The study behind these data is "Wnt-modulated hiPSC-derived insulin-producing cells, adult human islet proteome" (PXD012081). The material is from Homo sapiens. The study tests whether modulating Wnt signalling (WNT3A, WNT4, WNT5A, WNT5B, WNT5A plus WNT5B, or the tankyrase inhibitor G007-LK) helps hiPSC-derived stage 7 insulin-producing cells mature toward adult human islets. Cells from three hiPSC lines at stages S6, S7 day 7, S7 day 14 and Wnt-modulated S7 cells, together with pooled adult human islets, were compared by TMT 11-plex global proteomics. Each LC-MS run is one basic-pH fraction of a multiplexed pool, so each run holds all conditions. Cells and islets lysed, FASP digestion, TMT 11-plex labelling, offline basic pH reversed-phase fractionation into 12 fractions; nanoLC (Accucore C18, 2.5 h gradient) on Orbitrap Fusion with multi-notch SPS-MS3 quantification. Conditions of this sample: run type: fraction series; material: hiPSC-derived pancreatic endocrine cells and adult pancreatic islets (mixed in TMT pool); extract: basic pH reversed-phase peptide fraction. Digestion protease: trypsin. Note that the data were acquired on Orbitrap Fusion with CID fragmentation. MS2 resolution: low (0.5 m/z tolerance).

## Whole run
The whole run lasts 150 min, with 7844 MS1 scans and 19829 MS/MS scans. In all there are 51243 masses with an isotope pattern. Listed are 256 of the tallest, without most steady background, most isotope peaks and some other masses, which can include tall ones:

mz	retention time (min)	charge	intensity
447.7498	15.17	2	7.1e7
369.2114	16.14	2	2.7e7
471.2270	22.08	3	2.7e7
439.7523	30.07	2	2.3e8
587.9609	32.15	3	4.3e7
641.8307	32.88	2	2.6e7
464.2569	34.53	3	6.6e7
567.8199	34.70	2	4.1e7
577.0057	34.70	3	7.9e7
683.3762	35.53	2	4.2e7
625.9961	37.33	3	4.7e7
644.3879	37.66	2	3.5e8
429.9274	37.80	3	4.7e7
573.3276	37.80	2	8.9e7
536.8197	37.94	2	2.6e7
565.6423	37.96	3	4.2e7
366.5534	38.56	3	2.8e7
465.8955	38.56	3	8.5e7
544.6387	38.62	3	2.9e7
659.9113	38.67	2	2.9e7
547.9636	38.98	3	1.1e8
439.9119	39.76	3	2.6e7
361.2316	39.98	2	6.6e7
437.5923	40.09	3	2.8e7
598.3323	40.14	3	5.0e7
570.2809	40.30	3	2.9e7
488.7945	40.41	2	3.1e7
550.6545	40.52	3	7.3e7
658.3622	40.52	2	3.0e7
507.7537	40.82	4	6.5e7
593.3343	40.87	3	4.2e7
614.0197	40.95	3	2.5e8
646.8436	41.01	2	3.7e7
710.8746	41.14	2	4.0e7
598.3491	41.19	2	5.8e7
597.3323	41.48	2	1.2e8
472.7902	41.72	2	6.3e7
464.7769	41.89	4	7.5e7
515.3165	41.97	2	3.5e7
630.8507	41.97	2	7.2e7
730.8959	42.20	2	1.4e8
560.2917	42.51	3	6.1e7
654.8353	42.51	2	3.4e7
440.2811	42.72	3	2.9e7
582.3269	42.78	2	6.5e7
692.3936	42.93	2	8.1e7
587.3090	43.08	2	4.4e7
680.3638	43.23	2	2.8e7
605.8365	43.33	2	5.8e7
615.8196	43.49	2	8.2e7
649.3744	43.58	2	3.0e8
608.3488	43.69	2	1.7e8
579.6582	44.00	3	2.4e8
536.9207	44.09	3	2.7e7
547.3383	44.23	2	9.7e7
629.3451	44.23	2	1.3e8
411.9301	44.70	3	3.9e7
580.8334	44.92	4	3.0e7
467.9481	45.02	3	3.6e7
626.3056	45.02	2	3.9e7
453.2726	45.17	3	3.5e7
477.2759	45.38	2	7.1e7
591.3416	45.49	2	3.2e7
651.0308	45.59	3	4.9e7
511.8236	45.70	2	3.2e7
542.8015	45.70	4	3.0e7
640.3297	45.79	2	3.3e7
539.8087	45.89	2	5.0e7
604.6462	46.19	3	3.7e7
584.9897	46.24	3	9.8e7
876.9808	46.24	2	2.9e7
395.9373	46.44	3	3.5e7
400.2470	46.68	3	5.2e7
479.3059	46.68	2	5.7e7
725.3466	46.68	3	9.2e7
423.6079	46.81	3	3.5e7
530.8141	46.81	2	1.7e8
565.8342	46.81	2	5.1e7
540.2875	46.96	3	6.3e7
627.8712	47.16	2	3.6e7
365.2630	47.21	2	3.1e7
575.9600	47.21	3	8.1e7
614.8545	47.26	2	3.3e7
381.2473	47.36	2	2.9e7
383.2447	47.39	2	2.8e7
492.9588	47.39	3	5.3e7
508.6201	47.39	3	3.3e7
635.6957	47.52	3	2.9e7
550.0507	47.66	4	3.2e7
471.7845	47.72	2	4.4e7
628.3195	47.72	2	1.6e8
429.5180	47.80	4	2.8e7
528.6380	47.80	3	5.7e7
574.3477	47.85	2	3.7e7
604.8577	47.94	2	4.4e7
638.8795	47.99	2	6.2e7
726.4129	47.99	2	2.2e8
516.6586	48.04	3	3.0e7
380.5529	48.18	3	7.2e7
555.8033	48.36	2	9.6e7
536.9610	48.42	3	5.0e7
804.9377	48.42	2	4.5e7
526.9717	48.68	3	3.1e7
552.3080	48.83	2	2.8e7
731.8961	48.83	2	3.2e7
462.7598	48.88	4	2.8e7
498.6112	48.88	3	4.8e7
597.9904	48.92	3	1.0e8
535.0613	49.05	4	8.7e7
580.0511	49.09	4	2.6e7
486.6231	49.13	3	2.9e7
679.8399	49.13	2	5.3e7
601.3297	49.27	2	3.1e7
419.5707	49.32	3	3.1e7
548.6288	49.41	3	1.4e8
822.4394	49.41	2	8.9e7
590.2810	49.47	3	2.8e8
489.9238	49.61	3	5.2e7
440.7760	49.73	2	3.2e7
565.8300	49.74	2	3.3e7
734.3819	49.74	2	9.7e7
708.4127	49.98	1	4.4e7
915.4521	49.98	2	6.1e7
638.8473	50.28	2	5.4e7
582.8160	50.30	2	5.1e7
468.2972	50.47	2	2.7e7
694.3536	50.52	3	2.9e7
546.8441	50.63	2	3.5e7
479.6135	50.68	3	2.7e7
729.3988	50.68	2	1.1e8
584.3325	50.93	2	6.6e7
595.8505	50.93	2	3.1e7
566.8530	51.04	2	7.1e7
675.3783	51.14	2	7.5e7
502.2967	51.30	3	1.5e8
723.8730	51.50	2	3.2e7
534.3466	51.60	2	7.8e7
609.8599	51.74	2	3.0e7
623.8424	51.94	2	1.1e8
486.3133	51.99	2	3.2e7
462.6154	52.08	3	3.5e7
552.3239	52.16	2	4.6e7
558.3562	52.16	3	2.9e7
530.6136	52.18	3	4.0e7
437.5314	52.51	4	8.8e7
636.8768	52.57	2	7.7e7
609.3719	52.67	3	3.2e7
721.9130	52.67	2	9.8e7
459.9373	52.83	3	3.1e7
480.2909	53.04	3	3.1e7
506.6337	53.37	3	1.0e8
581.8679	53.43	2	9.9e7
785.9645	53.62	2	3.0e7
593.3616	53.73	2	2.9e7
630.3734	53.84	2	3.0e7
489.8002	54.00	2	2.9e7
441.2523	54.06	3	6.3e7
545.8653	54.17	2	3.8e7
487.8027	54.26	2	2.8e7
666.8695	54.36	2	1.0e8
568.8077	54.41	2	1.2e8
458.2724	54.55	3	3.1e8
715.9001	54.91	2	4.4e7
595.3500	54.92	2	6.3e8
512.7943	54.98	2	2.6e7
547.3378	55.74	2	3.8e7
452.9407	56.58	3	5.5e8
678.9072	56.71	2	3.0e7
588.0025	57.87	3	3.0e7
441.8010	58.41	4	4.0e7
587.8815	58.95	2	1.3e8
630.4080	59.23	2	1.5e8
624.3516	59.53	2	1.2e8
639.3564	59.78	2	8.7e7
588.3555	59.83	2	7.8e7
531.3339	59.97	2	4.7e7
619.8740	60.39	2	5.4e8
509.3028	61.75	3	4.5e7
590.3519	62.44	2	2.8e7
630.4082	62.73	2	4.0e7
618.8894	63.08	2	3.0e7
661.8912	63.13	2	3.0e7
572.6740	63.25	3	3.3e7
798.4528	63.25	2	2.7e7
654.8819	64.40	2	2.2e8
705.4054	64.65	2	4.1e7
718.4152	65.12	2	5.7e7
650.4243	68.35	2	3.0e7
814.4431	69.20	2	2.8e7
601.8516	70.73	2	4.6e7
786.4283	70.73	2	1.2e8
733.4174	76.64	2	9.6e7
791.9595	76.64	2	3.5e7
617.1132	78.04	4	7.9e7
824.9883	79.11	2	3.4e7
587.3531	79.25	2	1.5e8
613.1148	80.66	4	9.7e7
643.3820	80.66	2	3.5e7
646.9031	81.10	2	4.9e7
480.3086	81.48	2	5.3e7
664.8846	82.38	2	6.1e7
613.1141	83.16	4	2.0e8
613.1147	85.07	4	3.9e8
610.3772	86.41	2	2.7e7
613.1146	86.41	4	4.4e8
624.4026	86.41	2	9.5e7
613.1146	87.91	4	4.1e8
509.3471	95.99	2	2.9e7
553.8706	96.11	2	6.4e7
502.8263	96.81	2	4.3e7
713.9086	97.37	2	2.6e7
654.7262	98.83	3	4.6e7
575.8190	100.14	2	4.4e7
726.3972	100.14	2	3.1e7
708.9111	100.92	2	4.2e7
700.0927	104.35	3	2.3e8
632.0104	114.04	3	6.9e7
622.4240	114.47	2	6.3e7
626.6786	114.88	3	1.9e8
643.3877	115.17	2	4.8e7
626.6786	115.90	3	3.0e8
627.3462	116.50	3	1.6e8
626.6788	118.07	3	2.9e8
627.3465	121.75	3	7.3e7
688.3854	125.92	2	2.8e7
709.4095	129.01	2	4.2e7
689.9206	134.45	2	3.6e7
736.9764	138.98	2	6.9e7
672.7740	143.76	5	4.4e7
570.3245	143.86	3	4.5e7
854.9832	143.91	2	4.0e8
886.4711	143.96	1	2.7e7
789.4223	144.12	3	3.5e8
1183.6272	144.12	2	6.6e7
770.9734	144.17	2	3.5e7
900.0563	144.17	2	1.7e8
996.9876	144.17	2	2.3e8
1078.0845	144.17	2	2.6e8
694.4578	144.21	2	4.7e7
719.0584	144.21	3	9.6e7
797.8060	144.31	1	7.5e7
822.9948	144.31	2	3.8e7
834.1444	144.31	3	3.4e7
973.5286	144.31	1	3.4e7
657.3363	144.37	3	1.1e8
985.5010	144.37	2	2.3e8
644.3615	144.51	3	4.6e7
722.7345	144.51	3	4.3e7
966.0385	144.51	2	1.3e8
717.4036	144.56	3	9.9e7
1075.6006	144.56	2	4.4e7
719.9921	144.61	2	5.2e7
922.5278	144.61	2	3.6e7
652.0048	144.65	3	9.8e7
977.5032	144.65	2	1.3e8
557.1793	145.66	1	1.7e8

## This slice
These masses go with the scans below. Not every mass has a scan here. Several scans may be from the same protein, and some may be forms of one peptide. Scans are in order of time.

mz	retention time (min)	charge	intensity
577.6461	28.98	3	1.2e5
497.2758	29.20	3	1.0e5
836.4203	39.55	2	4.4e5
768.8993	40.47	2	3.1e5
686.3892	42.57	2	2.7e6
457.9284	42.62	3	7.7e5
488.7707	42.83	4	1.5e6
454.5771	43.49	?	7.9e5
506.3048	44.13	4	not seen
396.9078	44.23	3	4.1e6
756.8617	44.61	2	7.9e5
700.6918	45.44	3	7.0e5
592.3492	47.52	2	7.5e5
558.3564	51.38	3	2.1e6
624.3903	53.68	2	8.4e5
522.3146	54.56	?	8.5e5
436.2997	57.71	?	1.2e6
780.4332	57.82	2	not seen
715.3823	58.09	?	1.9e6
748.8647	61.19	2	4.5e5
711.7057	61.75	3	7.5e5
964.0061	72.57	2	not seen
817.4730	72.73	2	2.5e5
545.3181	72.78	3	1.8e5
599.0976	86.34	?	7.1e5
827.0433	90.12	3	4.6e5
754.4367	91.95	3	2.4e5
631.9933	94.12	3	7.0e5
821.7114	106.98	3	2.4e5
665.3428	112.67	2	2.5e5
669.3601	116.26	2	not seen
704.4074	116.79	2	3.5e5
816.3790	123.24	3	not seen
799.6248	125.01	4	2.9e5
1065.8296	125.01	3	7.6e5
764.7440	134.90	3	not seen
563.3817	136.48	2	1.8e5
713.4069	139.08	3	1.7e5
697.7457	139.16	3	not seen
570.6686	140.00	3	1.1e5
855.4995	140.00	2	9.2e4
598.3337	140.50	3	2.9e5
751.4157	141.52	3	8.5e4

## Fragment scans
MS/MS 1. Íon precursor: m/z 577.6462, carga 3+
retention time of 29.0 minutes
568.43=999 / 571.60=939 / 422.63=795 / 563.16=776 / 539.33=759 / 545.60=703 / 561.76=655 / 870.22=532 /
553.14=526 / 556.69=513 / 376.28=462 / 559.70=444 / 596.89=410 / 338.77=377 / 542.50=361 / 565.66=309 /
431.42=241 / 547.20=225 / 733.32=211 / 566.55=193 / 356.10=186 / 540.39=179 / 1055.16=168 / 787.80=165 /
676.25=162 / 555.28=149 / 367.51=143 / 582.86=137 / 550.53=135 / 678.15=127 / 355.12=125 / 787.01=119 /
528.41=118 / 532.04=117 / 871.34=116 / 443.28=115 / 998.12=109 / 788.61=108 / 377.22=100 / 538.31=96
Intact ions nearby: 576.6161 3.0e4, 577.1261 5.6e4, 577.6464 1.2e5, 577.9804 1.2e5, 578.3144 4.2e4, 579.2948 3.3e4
Suggested sequence: [TMT6plex]-NVQPSDQGHYK[TMT6plex], confident
What each peak is:
571.60  parent-H2O+++
539.33  y2
870.22  b6
376.28  y1
596.89  b9++
338.77  y3++
431.42  y5++
733.32  y4
540.39  y2 isotope
676.25  y3
678.15  b10++
355.12  y7+++
528.41  b8++
532.04  y7++
871.34  b6 isotope
443.28  b2
377.22  y1 isotope

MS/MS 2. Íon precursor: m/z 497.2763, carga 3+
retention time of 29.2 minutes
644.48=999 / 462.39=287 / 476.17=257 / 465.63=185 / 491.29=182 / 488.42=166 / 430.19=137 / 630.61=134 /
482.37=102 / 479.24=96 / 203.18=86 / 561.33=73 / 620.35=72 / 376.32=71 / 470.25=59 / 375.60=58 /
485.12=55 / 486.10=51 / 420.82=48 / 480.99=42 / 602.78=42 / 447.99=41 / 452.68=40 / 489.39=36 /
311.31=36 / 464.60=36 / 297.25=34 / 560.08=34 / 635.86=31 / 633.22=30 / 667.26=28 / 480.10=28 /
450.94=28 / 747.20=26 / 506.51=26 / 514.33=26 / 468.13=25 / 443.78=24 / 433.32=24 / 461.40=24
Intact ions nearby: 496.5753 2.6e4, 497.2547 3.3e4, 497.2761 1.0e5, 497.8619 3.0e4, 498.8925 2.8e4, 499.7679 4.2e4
Suggested sequence: [TMT6plex]-MLSFGFSDK[TMT6plex], probable
What each peak is:
465.63  y6++
491.29  y2
376.32  y1

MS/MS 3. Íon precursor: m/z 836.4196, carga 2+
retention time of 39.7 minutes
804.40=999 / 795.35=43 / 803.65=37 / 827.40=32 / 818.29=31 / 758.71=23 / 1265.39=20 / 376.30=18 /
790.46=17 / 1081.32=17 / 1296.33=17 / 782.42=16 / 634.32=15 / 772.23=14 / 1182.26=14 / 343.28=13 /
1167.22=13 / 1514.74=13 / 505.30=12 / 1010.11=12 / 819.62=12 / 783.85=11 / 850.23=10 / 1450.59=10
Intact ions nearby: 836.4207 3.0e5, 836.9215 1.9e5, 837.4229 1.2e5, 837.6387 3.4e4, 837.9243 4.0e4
Suggested sequence: [TMT6plex]-IM[Oxidation]TAC[Carbamidomethyl]SEEEK[TMT6plex], confident
What each peak is:
804.40  b5-H2O
827.40  parent-H2O++

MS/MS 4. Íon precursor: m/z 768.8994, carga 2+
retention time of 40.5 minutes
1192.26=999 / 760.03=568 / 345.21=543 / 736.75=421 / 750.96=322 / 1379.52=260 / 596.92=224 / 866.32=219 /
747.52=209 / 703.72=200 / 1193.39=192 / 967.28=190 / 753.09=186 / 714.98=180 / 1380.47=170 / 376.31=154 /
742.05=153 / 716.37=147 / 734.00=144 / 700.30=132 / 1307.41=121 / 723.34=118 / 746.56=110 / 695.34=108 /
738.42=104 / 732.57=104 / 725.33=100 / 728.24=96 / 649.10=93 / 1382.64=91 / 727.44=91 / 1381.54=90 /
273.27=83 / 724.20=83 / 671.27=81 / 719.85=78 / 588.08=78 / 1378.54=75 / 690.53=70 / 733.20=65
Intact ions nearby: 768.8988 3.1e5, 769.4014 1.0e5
Suggested sequence: [TMT6plex]-DPQTGC[Carbamidomethyl]C[Carbamidomethyl]LK[TMT6plex], confident
What each peak is:
1192.26  y8
760.03  parent-H2O++
345.21  b1
596.92  y8++
866.32  y5
1193.39  y8 isotope
967.28  y6
376.31  y1
700.30  a5
728.24  b5
649.10  y3
671.27  b4

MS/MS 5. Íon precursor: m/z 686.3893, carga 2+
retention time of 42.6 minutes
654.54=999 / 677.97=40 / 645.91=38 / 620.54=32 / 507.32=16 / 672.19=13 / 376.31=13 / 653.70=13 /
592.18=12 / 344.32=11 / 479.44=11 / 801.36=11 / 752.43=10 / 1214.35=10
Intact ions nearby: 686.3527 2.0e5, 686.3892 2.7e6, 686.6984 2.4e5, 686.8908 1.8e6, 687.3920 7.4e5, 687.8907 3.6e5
Suggested sequence: [TMT6plex]-NYIM[Oxidation]TQK[TMT6plex], probable
What each peak is:
620.54  b3
507.32  b2
376.31  y1

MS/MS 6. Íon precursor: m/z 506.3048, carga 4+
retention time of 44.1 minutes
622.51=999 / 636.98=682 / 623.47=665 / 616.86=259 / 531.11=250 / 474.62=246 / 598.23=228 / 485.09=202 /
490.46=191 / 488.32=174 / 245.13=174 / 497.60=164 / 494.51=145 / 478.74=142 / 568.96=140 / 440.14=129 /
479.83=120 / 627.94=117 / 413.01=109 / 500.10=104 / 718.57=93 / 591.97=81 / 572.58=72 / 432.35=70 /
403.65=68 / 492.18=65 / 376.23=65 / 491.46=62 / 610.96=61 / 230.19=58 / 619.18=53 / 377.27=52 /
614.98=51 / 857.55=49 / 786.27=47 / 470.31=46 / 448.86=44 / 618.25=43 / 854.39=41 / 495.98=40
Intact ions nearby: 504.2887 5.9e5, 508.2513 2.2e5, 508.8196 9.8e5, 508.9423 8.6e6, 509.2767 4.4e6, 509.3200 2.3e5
Suggested sequence: [TMT6plex]-K[TMT6plex]YEK[TMT6plex]PQELSGR, probable
What each peak is:
636.98  y9++
616.86  b10+++
531.11  b7+++
488.32  b6+++
568.96  b8+++
627.94  y9-H2O++
718.57  y10++
572.58  y8++
432.35  y4
619.18  b4++
786.27  y7

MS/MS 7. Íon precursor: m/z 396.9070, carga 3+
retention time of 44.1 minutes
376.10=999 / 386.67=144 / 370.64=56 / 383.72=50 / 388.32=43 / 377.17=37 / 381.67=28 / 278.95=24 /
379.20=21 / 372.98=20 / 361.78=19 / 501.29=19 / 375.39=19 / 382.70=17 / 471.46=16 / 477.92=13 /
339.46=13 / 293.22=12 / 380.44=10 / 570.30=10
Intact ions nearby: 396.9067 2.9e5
Suggested sequence: unassigned

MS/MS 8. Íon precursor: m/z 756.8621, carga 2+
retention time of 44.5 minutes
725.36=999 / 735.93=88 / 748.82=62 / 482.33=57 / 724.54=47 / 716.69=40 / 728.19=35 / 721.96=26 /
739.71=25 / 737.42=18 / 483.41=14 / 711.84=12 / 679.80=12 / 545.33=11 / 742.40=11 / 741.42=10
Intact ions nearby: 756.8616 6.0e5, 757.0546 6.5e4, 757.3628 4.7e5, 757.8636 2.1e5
Suggested sequence: [TMT6plex]-SVENC[Carbamidomethyl]VC[Carbamidomethyl]IM[Oxidation]R, possible
What each peak is: no ion series assigned

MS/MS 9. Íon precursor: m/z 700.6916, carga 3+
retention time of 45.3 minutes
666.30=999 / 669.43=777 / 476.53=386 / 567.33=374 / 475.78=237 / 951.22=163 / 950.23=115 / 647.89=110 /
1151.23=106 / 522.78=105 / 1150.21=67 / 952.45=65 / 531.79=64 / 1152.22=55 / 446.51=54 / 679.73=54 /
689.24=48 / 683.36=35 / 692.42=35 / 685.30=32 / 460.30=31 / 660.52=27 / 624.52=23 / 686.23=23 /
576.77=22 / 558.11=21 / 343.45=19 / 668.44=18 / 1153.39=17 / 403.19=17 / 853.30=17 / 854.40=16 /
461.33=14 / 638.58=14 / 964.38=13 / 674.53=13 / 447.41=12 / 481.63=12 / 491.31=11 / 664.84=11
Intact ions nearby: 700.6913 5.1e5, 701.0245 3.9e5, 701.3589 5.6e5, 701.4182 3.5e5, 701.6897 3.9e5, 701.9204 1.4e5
Suggested sequence: [TMT6plex]-ALQDM[Oxidation]SSTAPPAPQPSTR, possible
What each peak is:
475.78  y9++
950.23  y9
685.30  y6
460.30  y4
624.52  b10++

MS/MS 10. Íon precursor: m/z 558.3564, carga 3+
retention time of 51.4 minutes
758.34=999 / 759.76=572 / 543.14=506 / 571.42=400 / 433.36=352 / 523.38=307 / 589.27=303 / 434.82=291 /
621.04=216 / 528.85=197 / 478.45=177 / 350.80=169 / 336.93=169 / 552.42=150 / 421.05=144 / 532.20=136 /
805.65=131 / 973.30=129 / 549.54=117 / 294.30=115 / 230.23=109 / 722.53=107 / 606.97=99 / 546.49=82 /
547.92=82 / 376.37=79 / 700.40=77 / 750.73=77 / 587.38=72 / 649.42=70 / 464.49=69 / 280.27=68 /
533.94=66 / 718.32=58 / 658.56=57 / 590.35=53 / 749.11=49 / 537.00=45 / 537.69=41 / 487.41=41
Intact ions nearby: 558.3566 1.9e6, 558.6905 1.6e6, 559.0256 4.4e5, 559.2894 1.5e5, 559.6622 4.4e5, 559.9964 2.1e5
Suggested sequence: [TMT6plex]-K[TMT6plex]LPASEGVGK[TMT6plex], confident
What each peak is:
543.14  b6++
571.42  b7++
433.36  y2
589.27  y4
434.82  b4++
621.04  b8++
478.45  b5++ or y8-H2O++
350.80  b2++ or y5-H2O++
552.42  parent-H2O+++
532.20  y3
973.30  y8
294.30  b1++
376.37  y1
700.40  b2
587.38  b1
649.42  b9++
533.94  b6-H2O++
718.32  y5
590.35  y4 isotope
487.41  y8++

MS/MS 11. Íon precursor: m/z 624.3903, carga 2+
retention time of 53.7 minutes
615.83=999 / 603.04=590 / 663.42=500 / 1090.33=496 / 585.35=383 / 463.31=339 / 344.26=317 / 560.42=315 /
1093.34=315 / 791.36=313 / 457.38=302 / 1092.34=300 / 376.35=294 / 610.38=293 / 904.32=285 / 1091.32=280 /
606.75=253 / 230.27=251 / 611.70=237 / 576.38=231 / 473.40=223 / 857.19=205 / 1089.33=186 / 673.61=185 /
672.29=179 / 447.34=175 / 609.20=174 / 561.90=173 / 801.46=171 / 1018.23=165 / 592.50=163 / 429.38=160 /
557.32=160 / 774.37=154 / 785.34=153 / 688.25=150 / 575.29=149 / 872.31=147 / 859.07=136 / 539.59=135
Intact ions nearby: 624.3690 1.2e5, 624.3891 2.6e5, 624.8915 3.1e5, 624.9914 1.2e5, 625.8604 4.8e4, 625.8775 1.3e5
Suggested sequence: [TMT6plex]-NLQSLSK[TMT6plex], confident
What each peak is:
663.42  y4
585.35  b3
463.31  y2
344.26  b1
791.36  y5
457.38  b2
376.35  y1
904.32  y6
576.38  y3
672.29  b4
429.38  a2
557.32  a3
774.37  y5-NH3
785.34  b5
872.31  b6

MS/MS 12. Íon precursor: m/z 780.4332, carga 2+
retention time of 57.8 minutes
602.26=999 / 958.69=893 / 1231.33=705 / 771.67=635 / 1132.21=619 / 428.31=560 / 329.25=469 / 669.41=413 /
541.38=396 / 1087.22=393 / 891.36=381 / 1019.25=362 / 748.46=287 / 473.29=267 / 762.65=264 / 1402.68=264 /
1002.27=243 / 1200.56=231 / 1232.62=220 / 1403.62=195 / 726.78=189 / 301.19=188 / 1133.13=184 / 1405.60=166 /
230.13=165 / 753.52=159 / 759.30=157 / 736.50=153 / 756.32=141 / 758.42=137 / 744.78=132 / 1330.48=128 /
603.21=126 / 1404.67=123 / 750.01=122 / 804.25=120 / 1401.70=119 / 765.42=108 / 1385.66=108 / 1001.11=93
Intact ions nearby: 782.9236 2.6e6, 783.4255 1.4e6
Suggested sequence: [TMT6plex]-VVIQSSDEIANR, confident
What each peak is:
602.26  y5
958.69  b7
1231.33  y11
771.67  parent-H2O++
1132.21  y10
428.31  b2
329.25  b1
669.41  b4
541.38  b3
891.36  y8
1019.25  y9
473.29  y4
1200.56  b9
301.19  a1
1133.13  y10 isotope
756.32  b5
603.21  y5 isotope
804.25  y7
1385.66  b11

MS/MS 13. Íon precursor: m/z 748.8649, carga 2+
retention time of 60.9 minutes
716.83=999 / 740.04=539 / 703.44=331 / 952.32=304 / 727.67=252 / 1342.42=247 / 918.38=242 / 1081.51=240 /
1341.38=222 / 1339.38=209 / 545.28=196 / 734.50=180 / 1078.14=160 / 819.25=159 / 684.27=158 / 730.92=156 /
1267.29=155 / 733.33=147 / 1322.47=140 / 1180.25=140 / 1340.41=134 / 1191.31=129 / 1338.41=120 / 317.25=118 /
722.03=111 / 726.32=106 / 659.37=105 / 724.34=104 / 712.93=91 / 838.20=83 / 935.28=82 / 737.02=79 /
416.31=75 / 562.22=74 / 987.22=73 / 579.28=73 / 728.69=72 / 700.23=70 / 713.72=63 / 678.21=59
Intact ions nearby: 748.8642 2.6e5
Suggested sequence: [TMT6plex]-SVENC[Carbamidomethyl]VC[Carbamidomethyl]IMR, confident
What each peak is:
740.04  parent-H2O++
952.32  y7
918.38  b6
1081.51  y8
545.28  b3
1078.14  b7
819.25  b5
1322.47  b9
1180.25  y9
1191.31  b8
317.25  b1
659.37  b4
838.20  y6
935.28  y7-NH3
416.31  b2
562.22  y4-NH3
579.28  y4
678.21  y5

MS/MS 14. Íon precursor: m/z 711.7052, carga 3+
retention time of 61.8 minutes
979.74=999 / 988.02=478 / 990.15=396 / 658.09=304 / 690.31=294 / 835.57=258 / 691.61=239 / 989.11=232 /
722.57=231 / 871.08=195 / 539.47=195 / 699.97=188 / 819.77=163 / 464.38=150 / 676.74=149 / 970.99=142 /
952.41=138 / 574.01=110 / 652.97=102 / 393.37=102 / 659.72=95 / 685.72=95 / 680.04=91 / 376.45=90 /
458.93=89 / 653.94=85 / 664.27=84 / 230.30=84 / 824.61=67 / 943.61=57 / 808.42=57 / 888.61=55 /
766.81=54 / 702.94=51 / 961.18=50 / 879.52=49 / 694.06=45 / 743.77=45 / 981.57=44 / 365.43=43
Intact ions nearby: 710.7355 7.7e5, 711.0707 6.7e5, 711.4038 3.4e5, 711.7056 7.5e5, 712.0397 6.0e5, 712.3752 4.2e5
Suggested sequence: [TMT6plex]-YAPEEGNRYDGIYK[TMT6plex], confident
What each peak is:
988.02  y6
658.09  y9++
690.31  b4
835.57  y12++
691.61  y4-H2O
989.11  y6 isotope
722.57  y10++
539.47  y2
819.77  b5
464.38  b2
574.01  b8++
393.37  b1
376.45  y1
824.61  y5
879.52  b13++
365.43  a1

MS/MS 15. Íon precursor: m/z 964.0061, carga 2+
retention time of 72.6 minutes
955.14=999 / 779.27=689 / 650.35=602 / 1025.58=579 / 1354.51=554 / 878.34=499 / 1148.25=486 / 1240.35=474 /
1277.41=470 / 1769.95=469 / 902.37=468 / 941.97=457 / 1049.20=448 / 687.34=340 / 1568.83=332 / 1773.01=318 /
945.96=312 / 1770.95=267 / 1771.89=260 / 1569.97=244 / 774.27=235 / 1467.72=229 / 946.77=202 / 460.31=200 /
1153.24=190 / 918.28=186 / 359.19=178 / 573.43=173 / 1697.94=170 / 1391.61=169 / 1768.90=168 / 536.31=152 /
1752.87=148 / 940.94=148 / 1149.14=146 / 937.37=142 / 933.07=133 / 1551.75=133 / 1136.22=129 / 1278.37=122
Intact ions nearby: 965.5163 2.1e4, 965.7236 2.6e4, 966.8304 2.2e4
Suggested sequence: [TMT6plex]-ETLNSQFVENC[Carbamidomethyl]K[TMT6plex], confident
What each peak is:
955.14  parent-H2O++
779.27  y4
650.35  y3
1025.58  y6
1354.51  y9
878.34  y5
1240.35  y8
1277.41  b9
902.37  b6
1049.20  b7
687.34  b4
1568.83  y11
1569.97  y11 isotope
774.27  b5
1467.72  y10
460.31  b2
1153.24  y7
359.19  b1
573.43  b3
1391.61  b10
536.31  y2
1551.75  b11 or y11-NH3
1278.37  b9 isotope

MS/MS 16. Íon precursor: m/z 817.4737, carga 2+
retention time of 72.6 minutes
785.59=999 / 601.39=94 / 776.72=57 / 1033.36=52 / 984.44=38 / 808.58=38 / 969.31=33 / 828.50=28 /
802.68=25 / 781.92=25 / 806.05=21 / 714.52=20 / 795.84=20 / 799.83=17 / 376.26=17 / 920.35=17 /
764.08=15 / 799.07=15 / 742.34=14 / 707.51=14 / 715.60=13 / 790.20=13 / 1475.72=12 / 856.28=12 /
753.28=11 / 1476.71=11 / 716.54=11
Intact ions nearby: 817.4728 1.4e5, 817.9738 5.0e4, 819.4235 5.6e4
Suggested sequence: [TMT6plex]-SSM[Oxidation]VGVNLPQK[TMT6plex], confident
What each peak is:
601.39  y3
1033.36  b8
984.44  y7
808.58  parent-H2O++
828.50  y5
714.52  y4

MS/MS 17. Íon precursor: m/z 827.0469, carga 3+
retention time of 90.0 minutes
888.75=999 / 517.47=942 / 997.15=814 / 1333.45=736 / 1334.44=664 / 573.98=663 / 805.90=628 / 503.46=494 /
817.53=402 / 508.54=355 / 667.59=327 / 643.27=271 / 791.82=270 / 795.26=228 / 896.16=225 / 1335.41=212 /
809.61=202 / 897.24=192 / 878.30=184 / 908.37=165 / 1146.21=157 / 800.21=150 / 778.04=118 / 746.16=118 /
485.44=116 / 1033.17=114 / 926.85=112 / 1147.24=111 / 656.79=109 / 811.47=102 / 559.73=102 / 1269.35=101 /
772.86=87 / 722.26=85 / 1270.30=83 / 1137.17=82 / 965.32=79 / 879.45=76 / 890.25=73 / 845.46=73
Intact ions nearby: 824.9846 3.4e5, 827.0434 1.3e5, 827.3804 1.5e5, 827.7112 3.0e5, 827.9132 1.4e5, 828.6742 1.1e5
Suggested sequence: [TMT6plex]-EM[Oxidation]TDSSHIPVSDM[Oxidation]VMYGYR, possible; else [TMT6plex]-EM[Oxidation]TDSSHIPVSDMVM[Oxidation]YGYR, unlikely
Localization is not certain.
What each peak is for the first candidate:
517.47  b7++
1333.45  y11
1334.44  y11 isotope
573.98  b8++
667.59  y11++
896.16  b6
878.30  b6-H2O
1146.21  b8
1033.17  b7 or y8-NH3
1147.24  b8 isotope
772.86  b12++
722.26  b4
1137.17  y9

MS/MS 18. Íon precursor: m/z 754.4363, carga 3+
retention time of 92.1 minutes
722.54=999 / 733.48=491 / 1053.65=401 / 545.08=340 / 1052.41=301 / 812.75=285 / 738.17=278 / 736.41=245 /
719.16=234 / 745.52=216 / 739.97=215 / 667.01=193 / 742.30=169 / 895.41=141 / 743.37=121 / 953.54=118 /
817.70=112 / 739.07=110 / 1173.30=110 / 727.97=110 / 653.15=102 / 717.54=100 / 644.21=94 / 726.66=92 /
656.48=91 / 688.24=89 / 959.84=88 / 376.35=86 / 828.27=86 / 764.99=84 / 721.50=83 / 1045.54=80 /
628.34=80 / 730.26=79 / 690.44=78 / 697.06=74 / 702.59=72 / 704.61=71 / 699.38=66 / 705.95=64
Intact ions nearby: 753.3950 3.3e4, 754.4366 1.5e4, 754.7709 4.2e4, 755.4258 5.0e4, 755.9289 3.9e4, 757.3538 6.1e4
Suggested sequence: [TMT6plex]-LEGVAEETDNLQK[TMT6plex]K[TMT6plex], confident
What each peak is:
733.48  y2
545.08  y5++
895.41  y12++
817.70  y10++
653.15  y7++
717.54  y8++
644.21  b10++ or y7-H2O++
959.84  y13++
376.35  y1
828.27  b6
764.99  b12++
628.34  b4
699.38  b5

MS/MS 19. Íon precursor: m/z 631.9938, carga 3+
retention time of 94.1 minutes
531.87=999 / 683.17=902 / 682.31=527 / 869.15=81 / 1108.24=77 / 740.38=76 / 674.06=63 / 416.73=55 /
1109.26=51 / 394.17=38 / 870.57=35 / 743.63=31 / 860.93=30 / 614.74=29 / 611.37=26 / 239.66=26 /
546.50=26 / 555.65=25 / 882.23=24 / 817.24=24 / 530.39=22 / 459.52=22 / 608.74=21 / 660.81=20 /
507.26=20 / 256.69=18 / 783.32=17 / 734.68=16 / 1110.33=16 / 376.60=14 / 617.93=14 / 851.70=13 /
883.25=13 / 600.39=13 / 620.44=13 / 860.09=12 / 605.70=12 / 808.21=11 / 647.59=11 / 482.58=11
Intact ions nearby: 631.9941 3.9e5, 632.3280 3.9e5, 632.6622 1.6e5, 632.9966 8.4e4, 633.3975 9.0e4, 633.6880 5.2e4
Suggested sequence: [TMT6plex]-ADDVRPEVTWSFSR, confident
What each peak is:
531.87  y13+++
682.31  y5 or y11++
743.63  b11++
882.23  y7

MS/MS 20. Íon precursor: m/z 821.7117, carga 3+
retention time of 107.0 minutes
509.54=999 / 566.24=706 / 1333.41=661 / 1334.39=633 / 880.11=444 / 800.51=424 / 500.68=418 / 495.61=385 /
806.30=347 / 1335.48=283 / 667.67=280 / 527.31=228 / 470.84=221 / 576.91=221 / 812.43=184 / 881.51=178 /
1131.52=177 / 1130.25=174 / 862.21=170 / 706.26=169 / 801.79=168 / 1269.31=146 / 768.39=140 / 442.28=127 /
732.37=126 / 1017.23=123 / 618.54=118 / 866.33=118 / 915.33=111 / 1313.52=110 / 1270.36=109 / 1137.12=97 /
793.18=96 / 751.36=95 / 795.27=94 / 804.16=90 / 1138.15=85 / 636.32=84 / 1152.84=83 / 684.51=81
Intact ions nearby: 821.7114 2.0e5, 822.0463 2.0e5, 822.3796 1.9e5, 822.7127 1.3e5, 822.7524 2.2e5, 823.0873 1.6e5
Suggested sequence: [TMT6plex]-EMTDSSHIPVSDMVM[Oxidation]YGYR, possible; else [TMT6plex]-EMTDSSHIPVSDM[Oxidation]VMYGYR, possible
Localization is not certain.
What each peak is for the first candidate:
509.54  b7++
566.24  b8++
1333.41  y11
1334.39  y11 isotope
880.11  b6 or b14++
667.67  y11++
1130.25  b8
862.21  b6-H2O
706.26  b4
1017.23  b7
618.54  y10++
1137.12  y9
793.18  b5
804.16  y6
1138.15  y9 isotope

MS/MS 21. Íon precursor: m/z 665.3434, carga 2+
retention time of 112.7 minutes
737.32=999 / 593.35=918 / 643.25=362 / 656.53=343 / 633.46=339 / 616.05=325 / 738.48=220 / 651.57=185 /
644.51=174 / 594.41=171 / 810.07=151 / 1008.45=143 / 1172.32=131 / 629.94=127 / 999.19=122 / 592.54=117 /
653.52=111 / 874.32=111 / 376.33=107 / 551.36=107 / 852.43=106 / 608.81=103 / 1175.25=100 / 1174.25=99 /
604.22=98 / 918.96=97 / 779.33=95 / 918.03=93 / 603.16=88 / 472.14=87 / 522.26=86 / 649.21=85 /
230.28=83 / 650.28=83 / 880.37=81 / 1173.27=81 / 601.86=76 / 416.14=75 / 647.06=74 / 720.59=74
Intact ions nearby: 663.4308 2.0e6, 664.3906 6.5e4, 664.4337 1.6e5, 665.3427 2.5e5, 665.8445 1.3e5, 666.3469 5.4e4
Suggested sequence: [TMT6plex]-TFDWTQFR, confident
What each peak is:
737.32  y5
593.35  b3
656.53  parent-H2O++
738.48  y5 isotope
594.41  b3 isotope
1008.45  b6
551.36  y4
852.43  y6
779.33  b4
880.37  b5

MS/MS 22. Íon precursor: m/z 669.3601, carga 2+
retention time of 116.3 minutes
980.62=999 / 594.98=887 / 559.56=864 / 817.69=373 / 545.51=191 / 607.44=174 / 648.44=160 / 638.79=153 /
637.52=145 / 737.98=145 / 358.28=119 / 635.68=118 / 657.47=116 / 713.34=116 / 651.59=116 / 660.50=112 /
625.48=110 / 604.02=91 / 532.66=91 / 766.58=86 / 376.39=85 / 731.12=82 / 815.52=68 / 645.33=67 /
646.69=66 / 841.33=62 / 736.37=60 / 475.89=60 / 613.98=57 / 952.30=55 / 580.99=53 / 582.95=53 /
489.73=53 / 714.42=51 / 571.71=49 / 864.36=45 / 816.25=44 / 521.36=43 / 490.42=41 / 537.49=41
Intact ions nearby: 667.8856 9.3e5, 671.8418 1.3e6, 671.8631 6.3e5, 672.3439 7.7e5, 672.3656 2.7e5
Suggested sequence: [TMT6plex]-YTLPLYHAM, confident
What each peak is:
980.62  b6
594.98  b8++
559.56  b7++
817.69  b5
607.44  b3
358.28  y3
660.50  parent-H2O++
521.36  y4

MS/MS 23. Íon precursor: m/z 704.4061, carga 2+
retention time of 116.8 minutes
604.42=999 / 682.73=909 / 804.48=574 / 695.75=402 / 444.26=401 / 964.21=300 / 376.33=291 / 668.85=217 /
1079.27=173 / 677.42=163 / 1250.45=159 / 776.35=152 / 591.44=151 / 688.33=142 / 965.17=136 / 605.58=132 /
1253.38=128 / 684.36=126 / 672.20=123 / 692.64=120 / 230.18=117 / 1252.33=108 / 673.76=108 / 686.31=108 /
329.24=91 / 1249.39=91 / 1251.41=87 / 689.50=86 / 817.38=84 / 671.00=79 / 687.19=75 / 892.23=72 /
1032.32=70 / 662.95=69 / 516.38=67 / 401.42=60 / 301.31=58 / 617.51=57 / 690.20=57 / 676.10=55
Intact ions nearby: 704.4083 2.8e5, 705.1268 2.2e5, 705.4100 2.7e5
Suggested sequence: [TMT6plex]-VDFNVPMK[TMT6plex], confident
What each peak is:
604.42  y3
804.48  b5
695.75  parent-H2O++
444.26  b2
376.33  y1
677.42  a4
591.44  b3
688.33  b4-NH3
605.58  y3 isotope
329.24  b1
817.38  y5
301.31  a1

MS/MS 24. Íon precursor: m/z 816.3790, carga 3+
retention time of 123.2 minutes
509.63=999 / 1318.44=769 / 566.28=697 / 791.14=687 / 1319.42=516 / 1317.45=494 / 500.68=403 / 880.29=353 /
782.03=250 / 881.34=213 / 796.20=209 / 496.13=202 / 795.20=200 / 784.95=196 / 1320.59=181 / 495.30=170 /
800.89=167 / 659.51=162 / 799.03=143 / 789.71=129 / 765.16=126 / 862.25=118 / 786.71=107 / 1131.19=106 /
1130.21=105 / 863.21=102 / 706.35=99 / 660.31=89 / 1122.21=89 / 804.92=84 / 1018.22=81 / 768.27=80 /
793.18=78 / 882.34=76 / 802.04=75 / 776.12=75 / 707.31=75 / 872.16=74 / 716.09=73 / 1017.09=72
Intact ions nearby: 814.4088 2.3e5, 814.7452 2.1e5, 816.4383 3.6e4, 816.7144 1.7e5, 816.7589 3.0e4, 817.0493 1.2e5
Suggested sequence: [TMT6plex]-EMTDSSHIPVSDMVMYGYR, probable
What each peak is:
509.63  b7++
1317.45  y11
880.29  b6
881.34  b6 isotope
659.51  y11++
765.16  b12++ or a5
862.25  b6-H2O or y15-H2O++
1130.21  b8
706.35  b4
793.18  b5
716.09  y12++

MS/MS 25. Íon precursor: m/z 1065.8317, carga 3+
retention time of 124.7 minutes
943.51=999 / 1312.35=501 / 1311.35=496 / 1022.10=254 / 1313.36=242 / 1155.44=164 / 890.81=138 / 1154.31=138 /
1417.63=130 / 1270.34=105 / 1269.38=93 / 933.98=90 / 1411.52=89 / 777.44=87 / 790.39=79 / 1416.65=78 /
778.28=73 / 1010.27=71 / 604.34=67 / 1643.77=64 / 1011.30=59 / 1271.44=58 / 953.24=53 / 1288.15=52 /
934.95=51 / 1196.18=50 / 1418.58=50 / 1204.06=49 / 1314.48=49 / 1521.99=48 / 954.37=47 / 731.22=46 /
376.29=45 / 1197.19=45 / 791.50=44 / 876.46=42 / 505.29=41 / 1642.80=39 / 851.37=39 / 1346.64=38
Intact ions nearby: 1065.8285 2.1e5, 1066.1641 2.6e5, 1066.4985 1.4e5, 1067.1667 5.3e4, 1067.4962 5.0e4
Suggested sequence: [TMT6plex]-GC[Carbamidomethyl]FGSSQNEDPSFHFDGSGYSVVEK[TMT6plex], confident
What each peak is:
1312.35  b10 isotope
1311.35  b10
890.81  b14++
1154.31  y9
1269.38  y10
933.98  y15-H2O++
777.44  y12++
790.39  y5
1416.65  y11
1010.27  y7
604.34  y3
1196.18  b9
376.29  y1
1197.19  b9 isotope
791.50  y5 isotope
505.29  y2

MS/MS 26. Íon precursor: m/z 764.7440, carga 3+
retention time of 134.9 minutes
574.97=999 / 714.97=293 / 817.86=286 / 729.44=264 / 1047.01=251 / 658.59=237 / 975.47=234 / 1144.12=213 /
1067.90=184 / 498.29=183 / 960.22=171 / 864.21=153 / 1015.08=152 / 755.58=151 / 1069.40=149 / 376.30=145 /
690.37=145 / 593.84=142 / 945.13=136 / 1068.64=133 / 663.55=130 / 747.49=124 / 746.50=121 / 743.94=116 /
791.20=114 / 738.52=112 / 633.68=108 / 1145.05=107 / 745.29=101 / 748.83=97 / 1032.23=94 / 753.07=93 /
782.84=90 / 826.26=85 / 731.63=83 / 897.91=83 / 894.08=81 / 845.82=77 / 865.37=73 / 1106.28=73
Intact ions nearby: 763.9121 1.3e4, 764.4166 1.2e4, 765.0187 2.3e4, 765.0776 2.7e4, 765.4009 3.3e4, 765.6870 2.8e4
Suggested sequence: [TMT6plex]-IYGADDIELLPEAQHK[TMT6plex] with a sodium ion in place of a proton (+21.982 Da) (unlocalised), probable
What each peak is:
714.97  y10++
658.59  y9++
975.47  y15++
960.22  y6
864.21  b6
376.30  y1
593.84  y8++
791.20  b12++
826.26  b13++
894.08  y14++
1106.28  b8

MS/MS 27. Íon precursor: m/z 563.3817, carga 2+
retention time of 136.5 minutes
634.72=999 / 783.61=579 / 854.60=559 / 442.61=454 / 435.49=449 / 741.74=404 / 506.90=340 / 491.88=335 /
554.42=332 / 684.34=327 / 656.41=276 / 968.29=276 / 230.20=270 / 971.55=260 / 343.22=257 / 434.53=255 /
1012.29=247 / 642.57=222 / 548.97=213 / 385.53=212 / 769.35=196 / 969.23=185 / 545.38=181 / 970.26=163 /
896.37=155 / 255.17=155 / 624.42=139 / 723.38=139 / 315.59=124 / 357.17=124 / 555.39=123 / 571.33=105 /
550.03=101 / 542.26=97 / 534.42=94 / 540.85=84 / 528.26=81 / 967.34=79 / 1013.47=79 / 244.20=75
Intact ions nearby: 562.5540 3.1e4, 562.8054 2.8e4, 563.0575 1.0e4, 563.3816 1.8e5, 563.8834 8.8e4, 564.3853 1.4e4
Suggested sequence: [TMT6plex]-LVLSVLPR, confident
What each peak is:
783.61  y7
854.60  b6
442.61  b2
741.74  b5
554.42  parent-H2O++
684.34  y6
343.22  b1
642.57  b4
385.53  y3
255.17  y2-NH3
624.42  b4-H2O
571.33  y5

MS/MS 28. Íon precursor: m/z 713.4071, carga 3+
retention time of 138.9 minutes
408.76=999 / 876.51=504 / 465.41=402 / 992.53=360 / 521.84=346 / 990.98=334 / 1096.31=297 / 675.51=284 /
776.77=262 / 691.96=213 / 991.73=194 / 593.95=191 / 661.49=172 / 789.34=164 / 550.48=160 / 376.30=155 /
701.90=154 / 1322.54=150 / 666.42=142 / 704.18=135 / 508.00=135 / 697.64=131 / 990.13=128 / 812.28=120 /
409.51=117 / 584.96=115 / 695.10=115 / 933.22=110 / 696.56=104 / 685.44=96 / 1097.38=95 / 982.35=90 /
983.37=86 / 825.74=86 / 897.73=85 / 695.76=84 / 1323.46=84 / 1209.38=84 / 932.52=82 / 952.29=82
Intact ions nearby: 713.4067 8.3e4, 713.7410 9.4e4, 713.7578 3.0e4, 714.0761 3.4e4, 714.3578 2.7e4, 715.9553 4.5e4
Suggested sequence: [TMT6plex]-NK[TMT6plex]DLIGSYAMAELVR, confident
What each peak is:
408.76  b3++
876.51  b12++
465.41  b4++
521.84  b5++
1096.31  y10
675.51  b8++
776.77  b10++
593.95  b7++
789.34  y7
550.48  b6++
701.90  b9-H2O++
1322.54  y12
666.42  b8-H2O++
812.28  b11++
584.96  b7-H2O++
933.22  b13++
1097.38  y10 isotope
982.35  b14++
897.73  y14++
1323.46  y12 isotope
1209.38  y11
952.29  y8

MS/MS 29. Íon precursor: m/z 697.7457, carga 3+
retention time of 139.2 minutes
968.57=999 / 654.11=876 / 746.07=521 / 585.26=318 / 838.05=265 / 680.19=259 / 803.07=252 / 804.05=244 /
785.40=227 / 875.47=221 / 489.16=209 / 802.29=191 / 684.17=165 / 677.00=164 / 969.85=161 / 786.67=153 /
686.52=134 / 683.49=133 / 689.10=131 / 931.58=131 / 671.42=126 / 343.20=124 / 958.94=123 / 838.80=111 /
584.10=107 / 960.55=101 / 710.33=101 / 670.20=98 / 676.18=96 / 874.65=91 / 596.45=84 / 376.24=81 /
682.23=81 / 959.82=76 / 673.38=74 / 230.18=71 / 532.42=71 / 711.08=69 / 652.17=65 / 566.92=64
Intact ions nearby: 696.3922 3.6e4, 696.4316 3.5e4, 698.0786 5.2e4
Suggested sequence: [TMT6plex]-IFK[TMT6plex]ESQDLAIAIER, confident
What each peak is:
654.11  b7++
746.07  b9++
838.05  b11++
785.40  y7
875.47  y13++
489.16  b4++
802.29  b10++
343.20  b1
958.94  b13++
710.33  b8++
596.45  b6++
532.42  b5++

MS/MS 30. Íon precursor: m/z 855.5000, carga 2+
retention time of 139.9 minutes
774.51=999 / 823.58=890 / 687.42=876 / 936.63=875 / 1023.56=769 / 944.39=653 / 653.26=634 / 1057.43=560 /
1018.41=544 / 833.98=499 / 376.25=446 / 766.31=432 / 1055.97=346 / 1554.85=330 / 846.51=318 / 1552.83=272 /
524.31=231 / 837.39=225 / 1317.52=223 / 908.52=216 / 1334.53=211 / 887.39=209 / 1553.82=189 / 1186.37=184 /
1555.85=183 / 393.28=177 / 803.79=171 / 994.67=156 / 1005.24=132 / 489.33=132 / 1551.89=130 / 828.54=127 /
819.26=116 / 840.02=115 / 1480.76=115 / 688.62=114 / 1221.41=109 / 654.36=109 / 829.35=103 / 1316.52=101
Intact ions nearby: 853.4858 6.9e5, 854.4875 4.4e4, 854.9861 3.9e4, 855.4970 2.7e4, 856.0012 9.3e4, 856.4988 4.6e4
Suggested sequence: [TMT6plex]-YMELGISPTIK[TMT6plex], confident
What each peak is:
774.51  y5
823.58  b5
687.42  y4
936.63  b6
1023.56  b7
944.39  y7
653.26  b3
1057.43  y8
376.25  y1
766.31  b4
846.51  parent-H2O++
524.31  b2
1317.52  y10
908.52  a6
1334.53  b10
887.39  y6
393.28  b1
489.33  y2
688.62  y4 isotope
1221.41  b9
654.36  b3 isotope
1316.52  b10-H2O

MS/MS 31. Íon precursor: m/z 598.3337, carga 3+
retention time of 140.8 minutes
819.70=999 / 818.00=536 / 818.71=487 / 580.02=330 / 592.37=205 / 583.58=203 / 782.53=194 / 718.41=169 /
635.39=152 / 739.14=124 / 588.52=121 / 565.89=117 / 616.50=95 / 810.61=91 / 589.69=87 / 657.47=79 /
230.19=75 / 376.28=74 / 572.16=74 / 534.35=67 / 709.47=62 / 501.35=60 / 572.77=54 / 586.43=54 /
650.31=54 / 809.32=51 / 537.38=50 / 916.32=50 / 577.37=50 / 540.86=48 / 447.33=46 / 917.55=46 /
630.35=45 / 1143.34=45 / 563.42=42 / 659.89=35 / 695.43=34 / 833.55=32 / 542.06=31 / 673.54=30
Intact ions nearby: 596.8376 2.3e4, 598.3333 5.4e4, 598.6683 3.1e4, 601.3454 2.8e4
Suggested sequence: [TMT6plex]-SYGIPFIETSAK[TMT6plex] and a sodium ion in place of a proton (+21.982 Da), position not fixed by the fragments, possible
What each peak is:
580.02  b8++
592.37  parent-H2O+++
635.39  y4
739.14  y11++
657.47  y10++
376.28  y1
534.35  y3
709.47  b11++
650.31  b4
537.38  b3
447.33  y2
630.35  b9++
563.42  y8-H2O++

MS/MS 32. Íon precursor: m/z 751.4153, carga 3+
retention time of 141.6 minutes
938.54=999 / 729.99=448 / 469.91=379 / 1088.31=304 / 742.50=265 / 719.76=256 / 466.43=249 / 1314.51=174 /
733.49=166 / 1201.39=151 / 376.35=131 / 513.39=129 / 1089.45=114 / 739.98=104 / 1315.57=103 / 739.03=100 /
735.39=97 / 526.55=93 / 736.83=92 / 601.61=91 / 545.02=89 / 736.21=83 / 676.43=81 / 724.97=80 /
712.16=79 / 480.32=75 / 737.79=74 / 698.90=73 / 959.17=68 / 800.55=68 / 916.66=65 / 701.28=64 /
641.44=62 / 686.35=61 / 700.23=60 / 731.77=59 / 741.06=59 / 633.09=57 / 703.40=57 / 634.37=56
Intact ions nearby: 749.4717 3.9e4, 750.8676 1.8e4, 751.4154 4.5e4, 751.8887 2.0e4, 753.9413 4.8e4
Suggested sequence: [TMT6plex]-IYGAD[Dehydrated]DIELLPEAQHK[TMT6plex], likely; else [TMT6plex]-IYGADD[Dehydrated]IELLPEAQHK[TMT6plex], unlikely
Localization is not certain.
What each peak is for the first candidate:
938.54  y6
469.91  y6++ or y10+++
1088.31  b8
1314.51  b10
1201.39  b9
376.35  y1
513.39  y2
1089.45  b8 isotope
1315.57  b10 isotope
526.55  y7++
601.61  b9++
545.02  b8++ or b3-H2O
712.16  y4
959.17  b7
641.44  y3
634.37  b4

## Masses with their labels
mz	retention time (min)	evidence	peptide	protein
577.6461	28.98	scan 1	[TMT6plex]-NVQPSDQGHYK[TMT6plex]	PTGFRN
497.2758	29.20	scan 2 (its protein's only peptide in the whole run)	[TMT6plex]-MLSFGFSDK[TMT6plex]	MORC3 (rests on one peptide)
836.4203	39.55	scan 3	[TMT6plex]-IM[Oxidation]TAC[Carbamidomethyl]SEEEK[TMT6plex]	DST
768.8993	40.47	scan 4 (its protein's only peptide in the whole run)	[TMT6plex]-DPQTGC[Carbamidomethyl]C[Carbamidomethyl]LK[TMT6plex]	SPG11 (rests on one peptide)
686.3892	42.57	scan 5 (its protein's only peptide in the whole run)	[TMT6plex]-NYIM[Oxidation]TQK[TMT6plex]	HSD17B7 (rests on one peptide)
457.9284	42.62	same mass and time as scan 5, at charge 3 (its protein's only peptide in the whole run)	[TMT6plex]-NYIM[Oxidation]TQK[TMT6plex]	HSD17B7 (rests on one peptide)
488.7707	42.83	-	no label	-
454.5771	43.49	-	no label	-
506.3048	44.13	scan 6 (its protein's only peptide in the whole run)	[TMT6plex]-K[TMT6plex]YEK[TMT6plex]PQELSGR	KDM2B (rests on one peptide)
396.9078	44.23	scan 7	no label	-
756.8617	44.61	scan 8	[TMT6plex]-SVENC[Carbamidomethyl]VC[Carbamidomethyl]IM[Oxidation]R (uncertain)	ARVCF, if the peptide is right
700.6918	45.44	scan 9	[TMT6plex]-ALQDM[Oxidation]SSTAPPAPQPSTR (uncertain)	INPPL1, if the peptide is right
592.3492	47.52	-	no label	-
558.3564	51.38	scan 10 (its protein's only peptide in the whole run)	[TMT6plex]-K[TMT6plex]LPASEGVGK[TMT6plex]	WDR7 (rests on one peptide)
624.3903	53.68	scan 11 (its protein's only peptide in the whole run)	[TMT6plex]-NLQSLSK[TMT6plex]	MED13 (rests on one peptide)
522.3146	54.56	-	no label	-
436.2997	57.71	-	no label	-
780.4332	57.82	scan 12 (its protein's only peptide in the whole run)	[TMT6plex]-VVIQSSDEIANR	USP9Y (rests on one peptide)
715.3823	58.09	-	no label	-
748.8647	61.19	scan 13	[TMT6plex]-SVENC[Carbamidomethyl]VC[Carbamidomethyl]IMR	ARVCF
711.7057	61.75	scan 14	[TMT6plex]-YAPEEGNRYDGIYK[TMT6plex]	UHRF2
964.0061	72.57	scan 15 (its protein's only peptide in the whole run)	[TMT6plex]-ETLNSQFVENC[Carbamidomethyl]K[TMT6plex]	MUL1 (rests on one peptide)
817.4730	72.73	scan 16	[TMT6plex]-SSM[Oxidation]VGVNLPQK[TMT6plex]	PGK1
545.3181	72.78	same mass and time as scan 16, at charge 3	[TMT6plex]-SSM[Oxidation]VGVNLPQK[TMT6plex]	PGK1
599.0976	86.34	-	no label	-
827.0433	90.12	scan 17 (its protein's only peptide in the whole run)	[TMT6plex]-EM[Oxidation]TDSSHIPVSDM[Oxidation]VMYGYR (site uncertain)	PNKP (rests on one peptide)
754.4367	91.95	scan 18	[TMT6plex]-LEGVAEETDNLQK[TMT6plex]K[TMT6plex]	LAMA1
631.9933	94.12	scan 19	[TMT6plex]-ADDVRPEVTWSFSR	PTGFRN
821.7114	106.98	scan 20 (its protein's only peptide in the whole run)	[TMT6plex]-EMTDSSHIPVSDMVM[Oxidation]YGYR (site uncertain)	PNKP (rests on one peptide)
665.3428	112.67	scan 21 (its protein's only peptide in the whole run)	[TMT6plex]-TFDWTQFR	CHD6 (rests on one peptide)
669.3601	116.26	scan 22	[TMT6plex]-YTLPLYHAM	RNPEP
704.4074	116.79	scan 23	[TMT6plex]-VDFNVPMK[TMT6plex]	PGK1 (or a close relative)
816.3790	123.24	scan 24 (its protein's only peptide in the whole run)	[TMT6plex]-EMTDSSHIPVSDMVMYGYR	PNKP (rests on one peptide)
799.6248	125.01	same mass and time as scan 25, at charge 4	[TMT6plex]-GC[Carbamidomethyl]FGSSQNEDPSFHFDGSGYSVVEK[TMT6plex]	LAMA1
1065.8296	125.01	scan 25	[TMT6plex]-GC[Carbamidomethyl]FGSSQNEDPSFHFDGSGYSVVEK[TMT6plex]	LAMA1
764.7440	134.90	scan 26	[TMT6plex]-IYGADDIELLPEAQHK[TMT6plex] + a sodium ion in place of a proton (+21.982 Da) (site open)	MTHFD1
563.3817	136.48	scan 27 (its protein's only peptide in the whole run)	[TMT6plex]-LVLSVLPR	ADCY8 (rests on one peptide)
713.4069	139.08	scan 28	[TMT6plex]-NK[TMT6plex]DLIGSYAMAELVR	ARVCF
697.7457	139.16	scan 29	[TMT6plex]-IFK[TMT6plex]ESQDLAIAIER	LAMA1
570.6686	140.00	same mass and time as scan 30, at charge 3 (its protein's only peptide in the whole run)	[TMT6plex]-YMELGISPTIK[TMT6plex]	PRSS35 (rests on one peptide)
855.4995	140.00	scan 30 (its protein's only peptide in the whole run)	[TMT6plex]-YMELGISPTIK[TMT6plex]	PRSS35 (rests on one peptide)
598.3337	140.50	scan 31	[TMT6plex]-SYGIPFIETSAK[TMT6plex] and a sodium ion in place of a proton (+21.982 Da), position not fixed by the fragments (only a guess)	KRAS (or a close relative), if the peptide is right
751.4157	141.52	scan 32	[TMT6plex]-IYGAD[Dehydrated]DIELLPEAQHK[TMT6plex] (site uncertain)	MTHFD1

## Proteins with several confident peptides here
- Scans 1 and 19: 2 peptides of Prostaglandin F2 receptor negative regulator (PTGFRN, Q9P2B2). These scans cover residues 108-118 and 306-319 of its 879 residues.
- Scans 13 and 28: 2 peptides of Splicing regulator ARVCF (ARVCF, O00192). These scans cover residues 567-576 and 742-756 of its 962 residues. Scan 8 may belong here too.
- Scans 16 and 23: 2 peptides of Phosphoglycerate kinase 1 (PGK1, P00558). These scans cover residues 23-30 and 174-184 of its 417 residues. 1 of the peptides could also come from a close relative.
- Scans 18, 25 and 29: 3 peptides of Laminin subunit alpha-1 (LAMA1, P25391). These scans cover residues 1619-1632, 1650-1663 and 2296-2320 of its 3075 residues.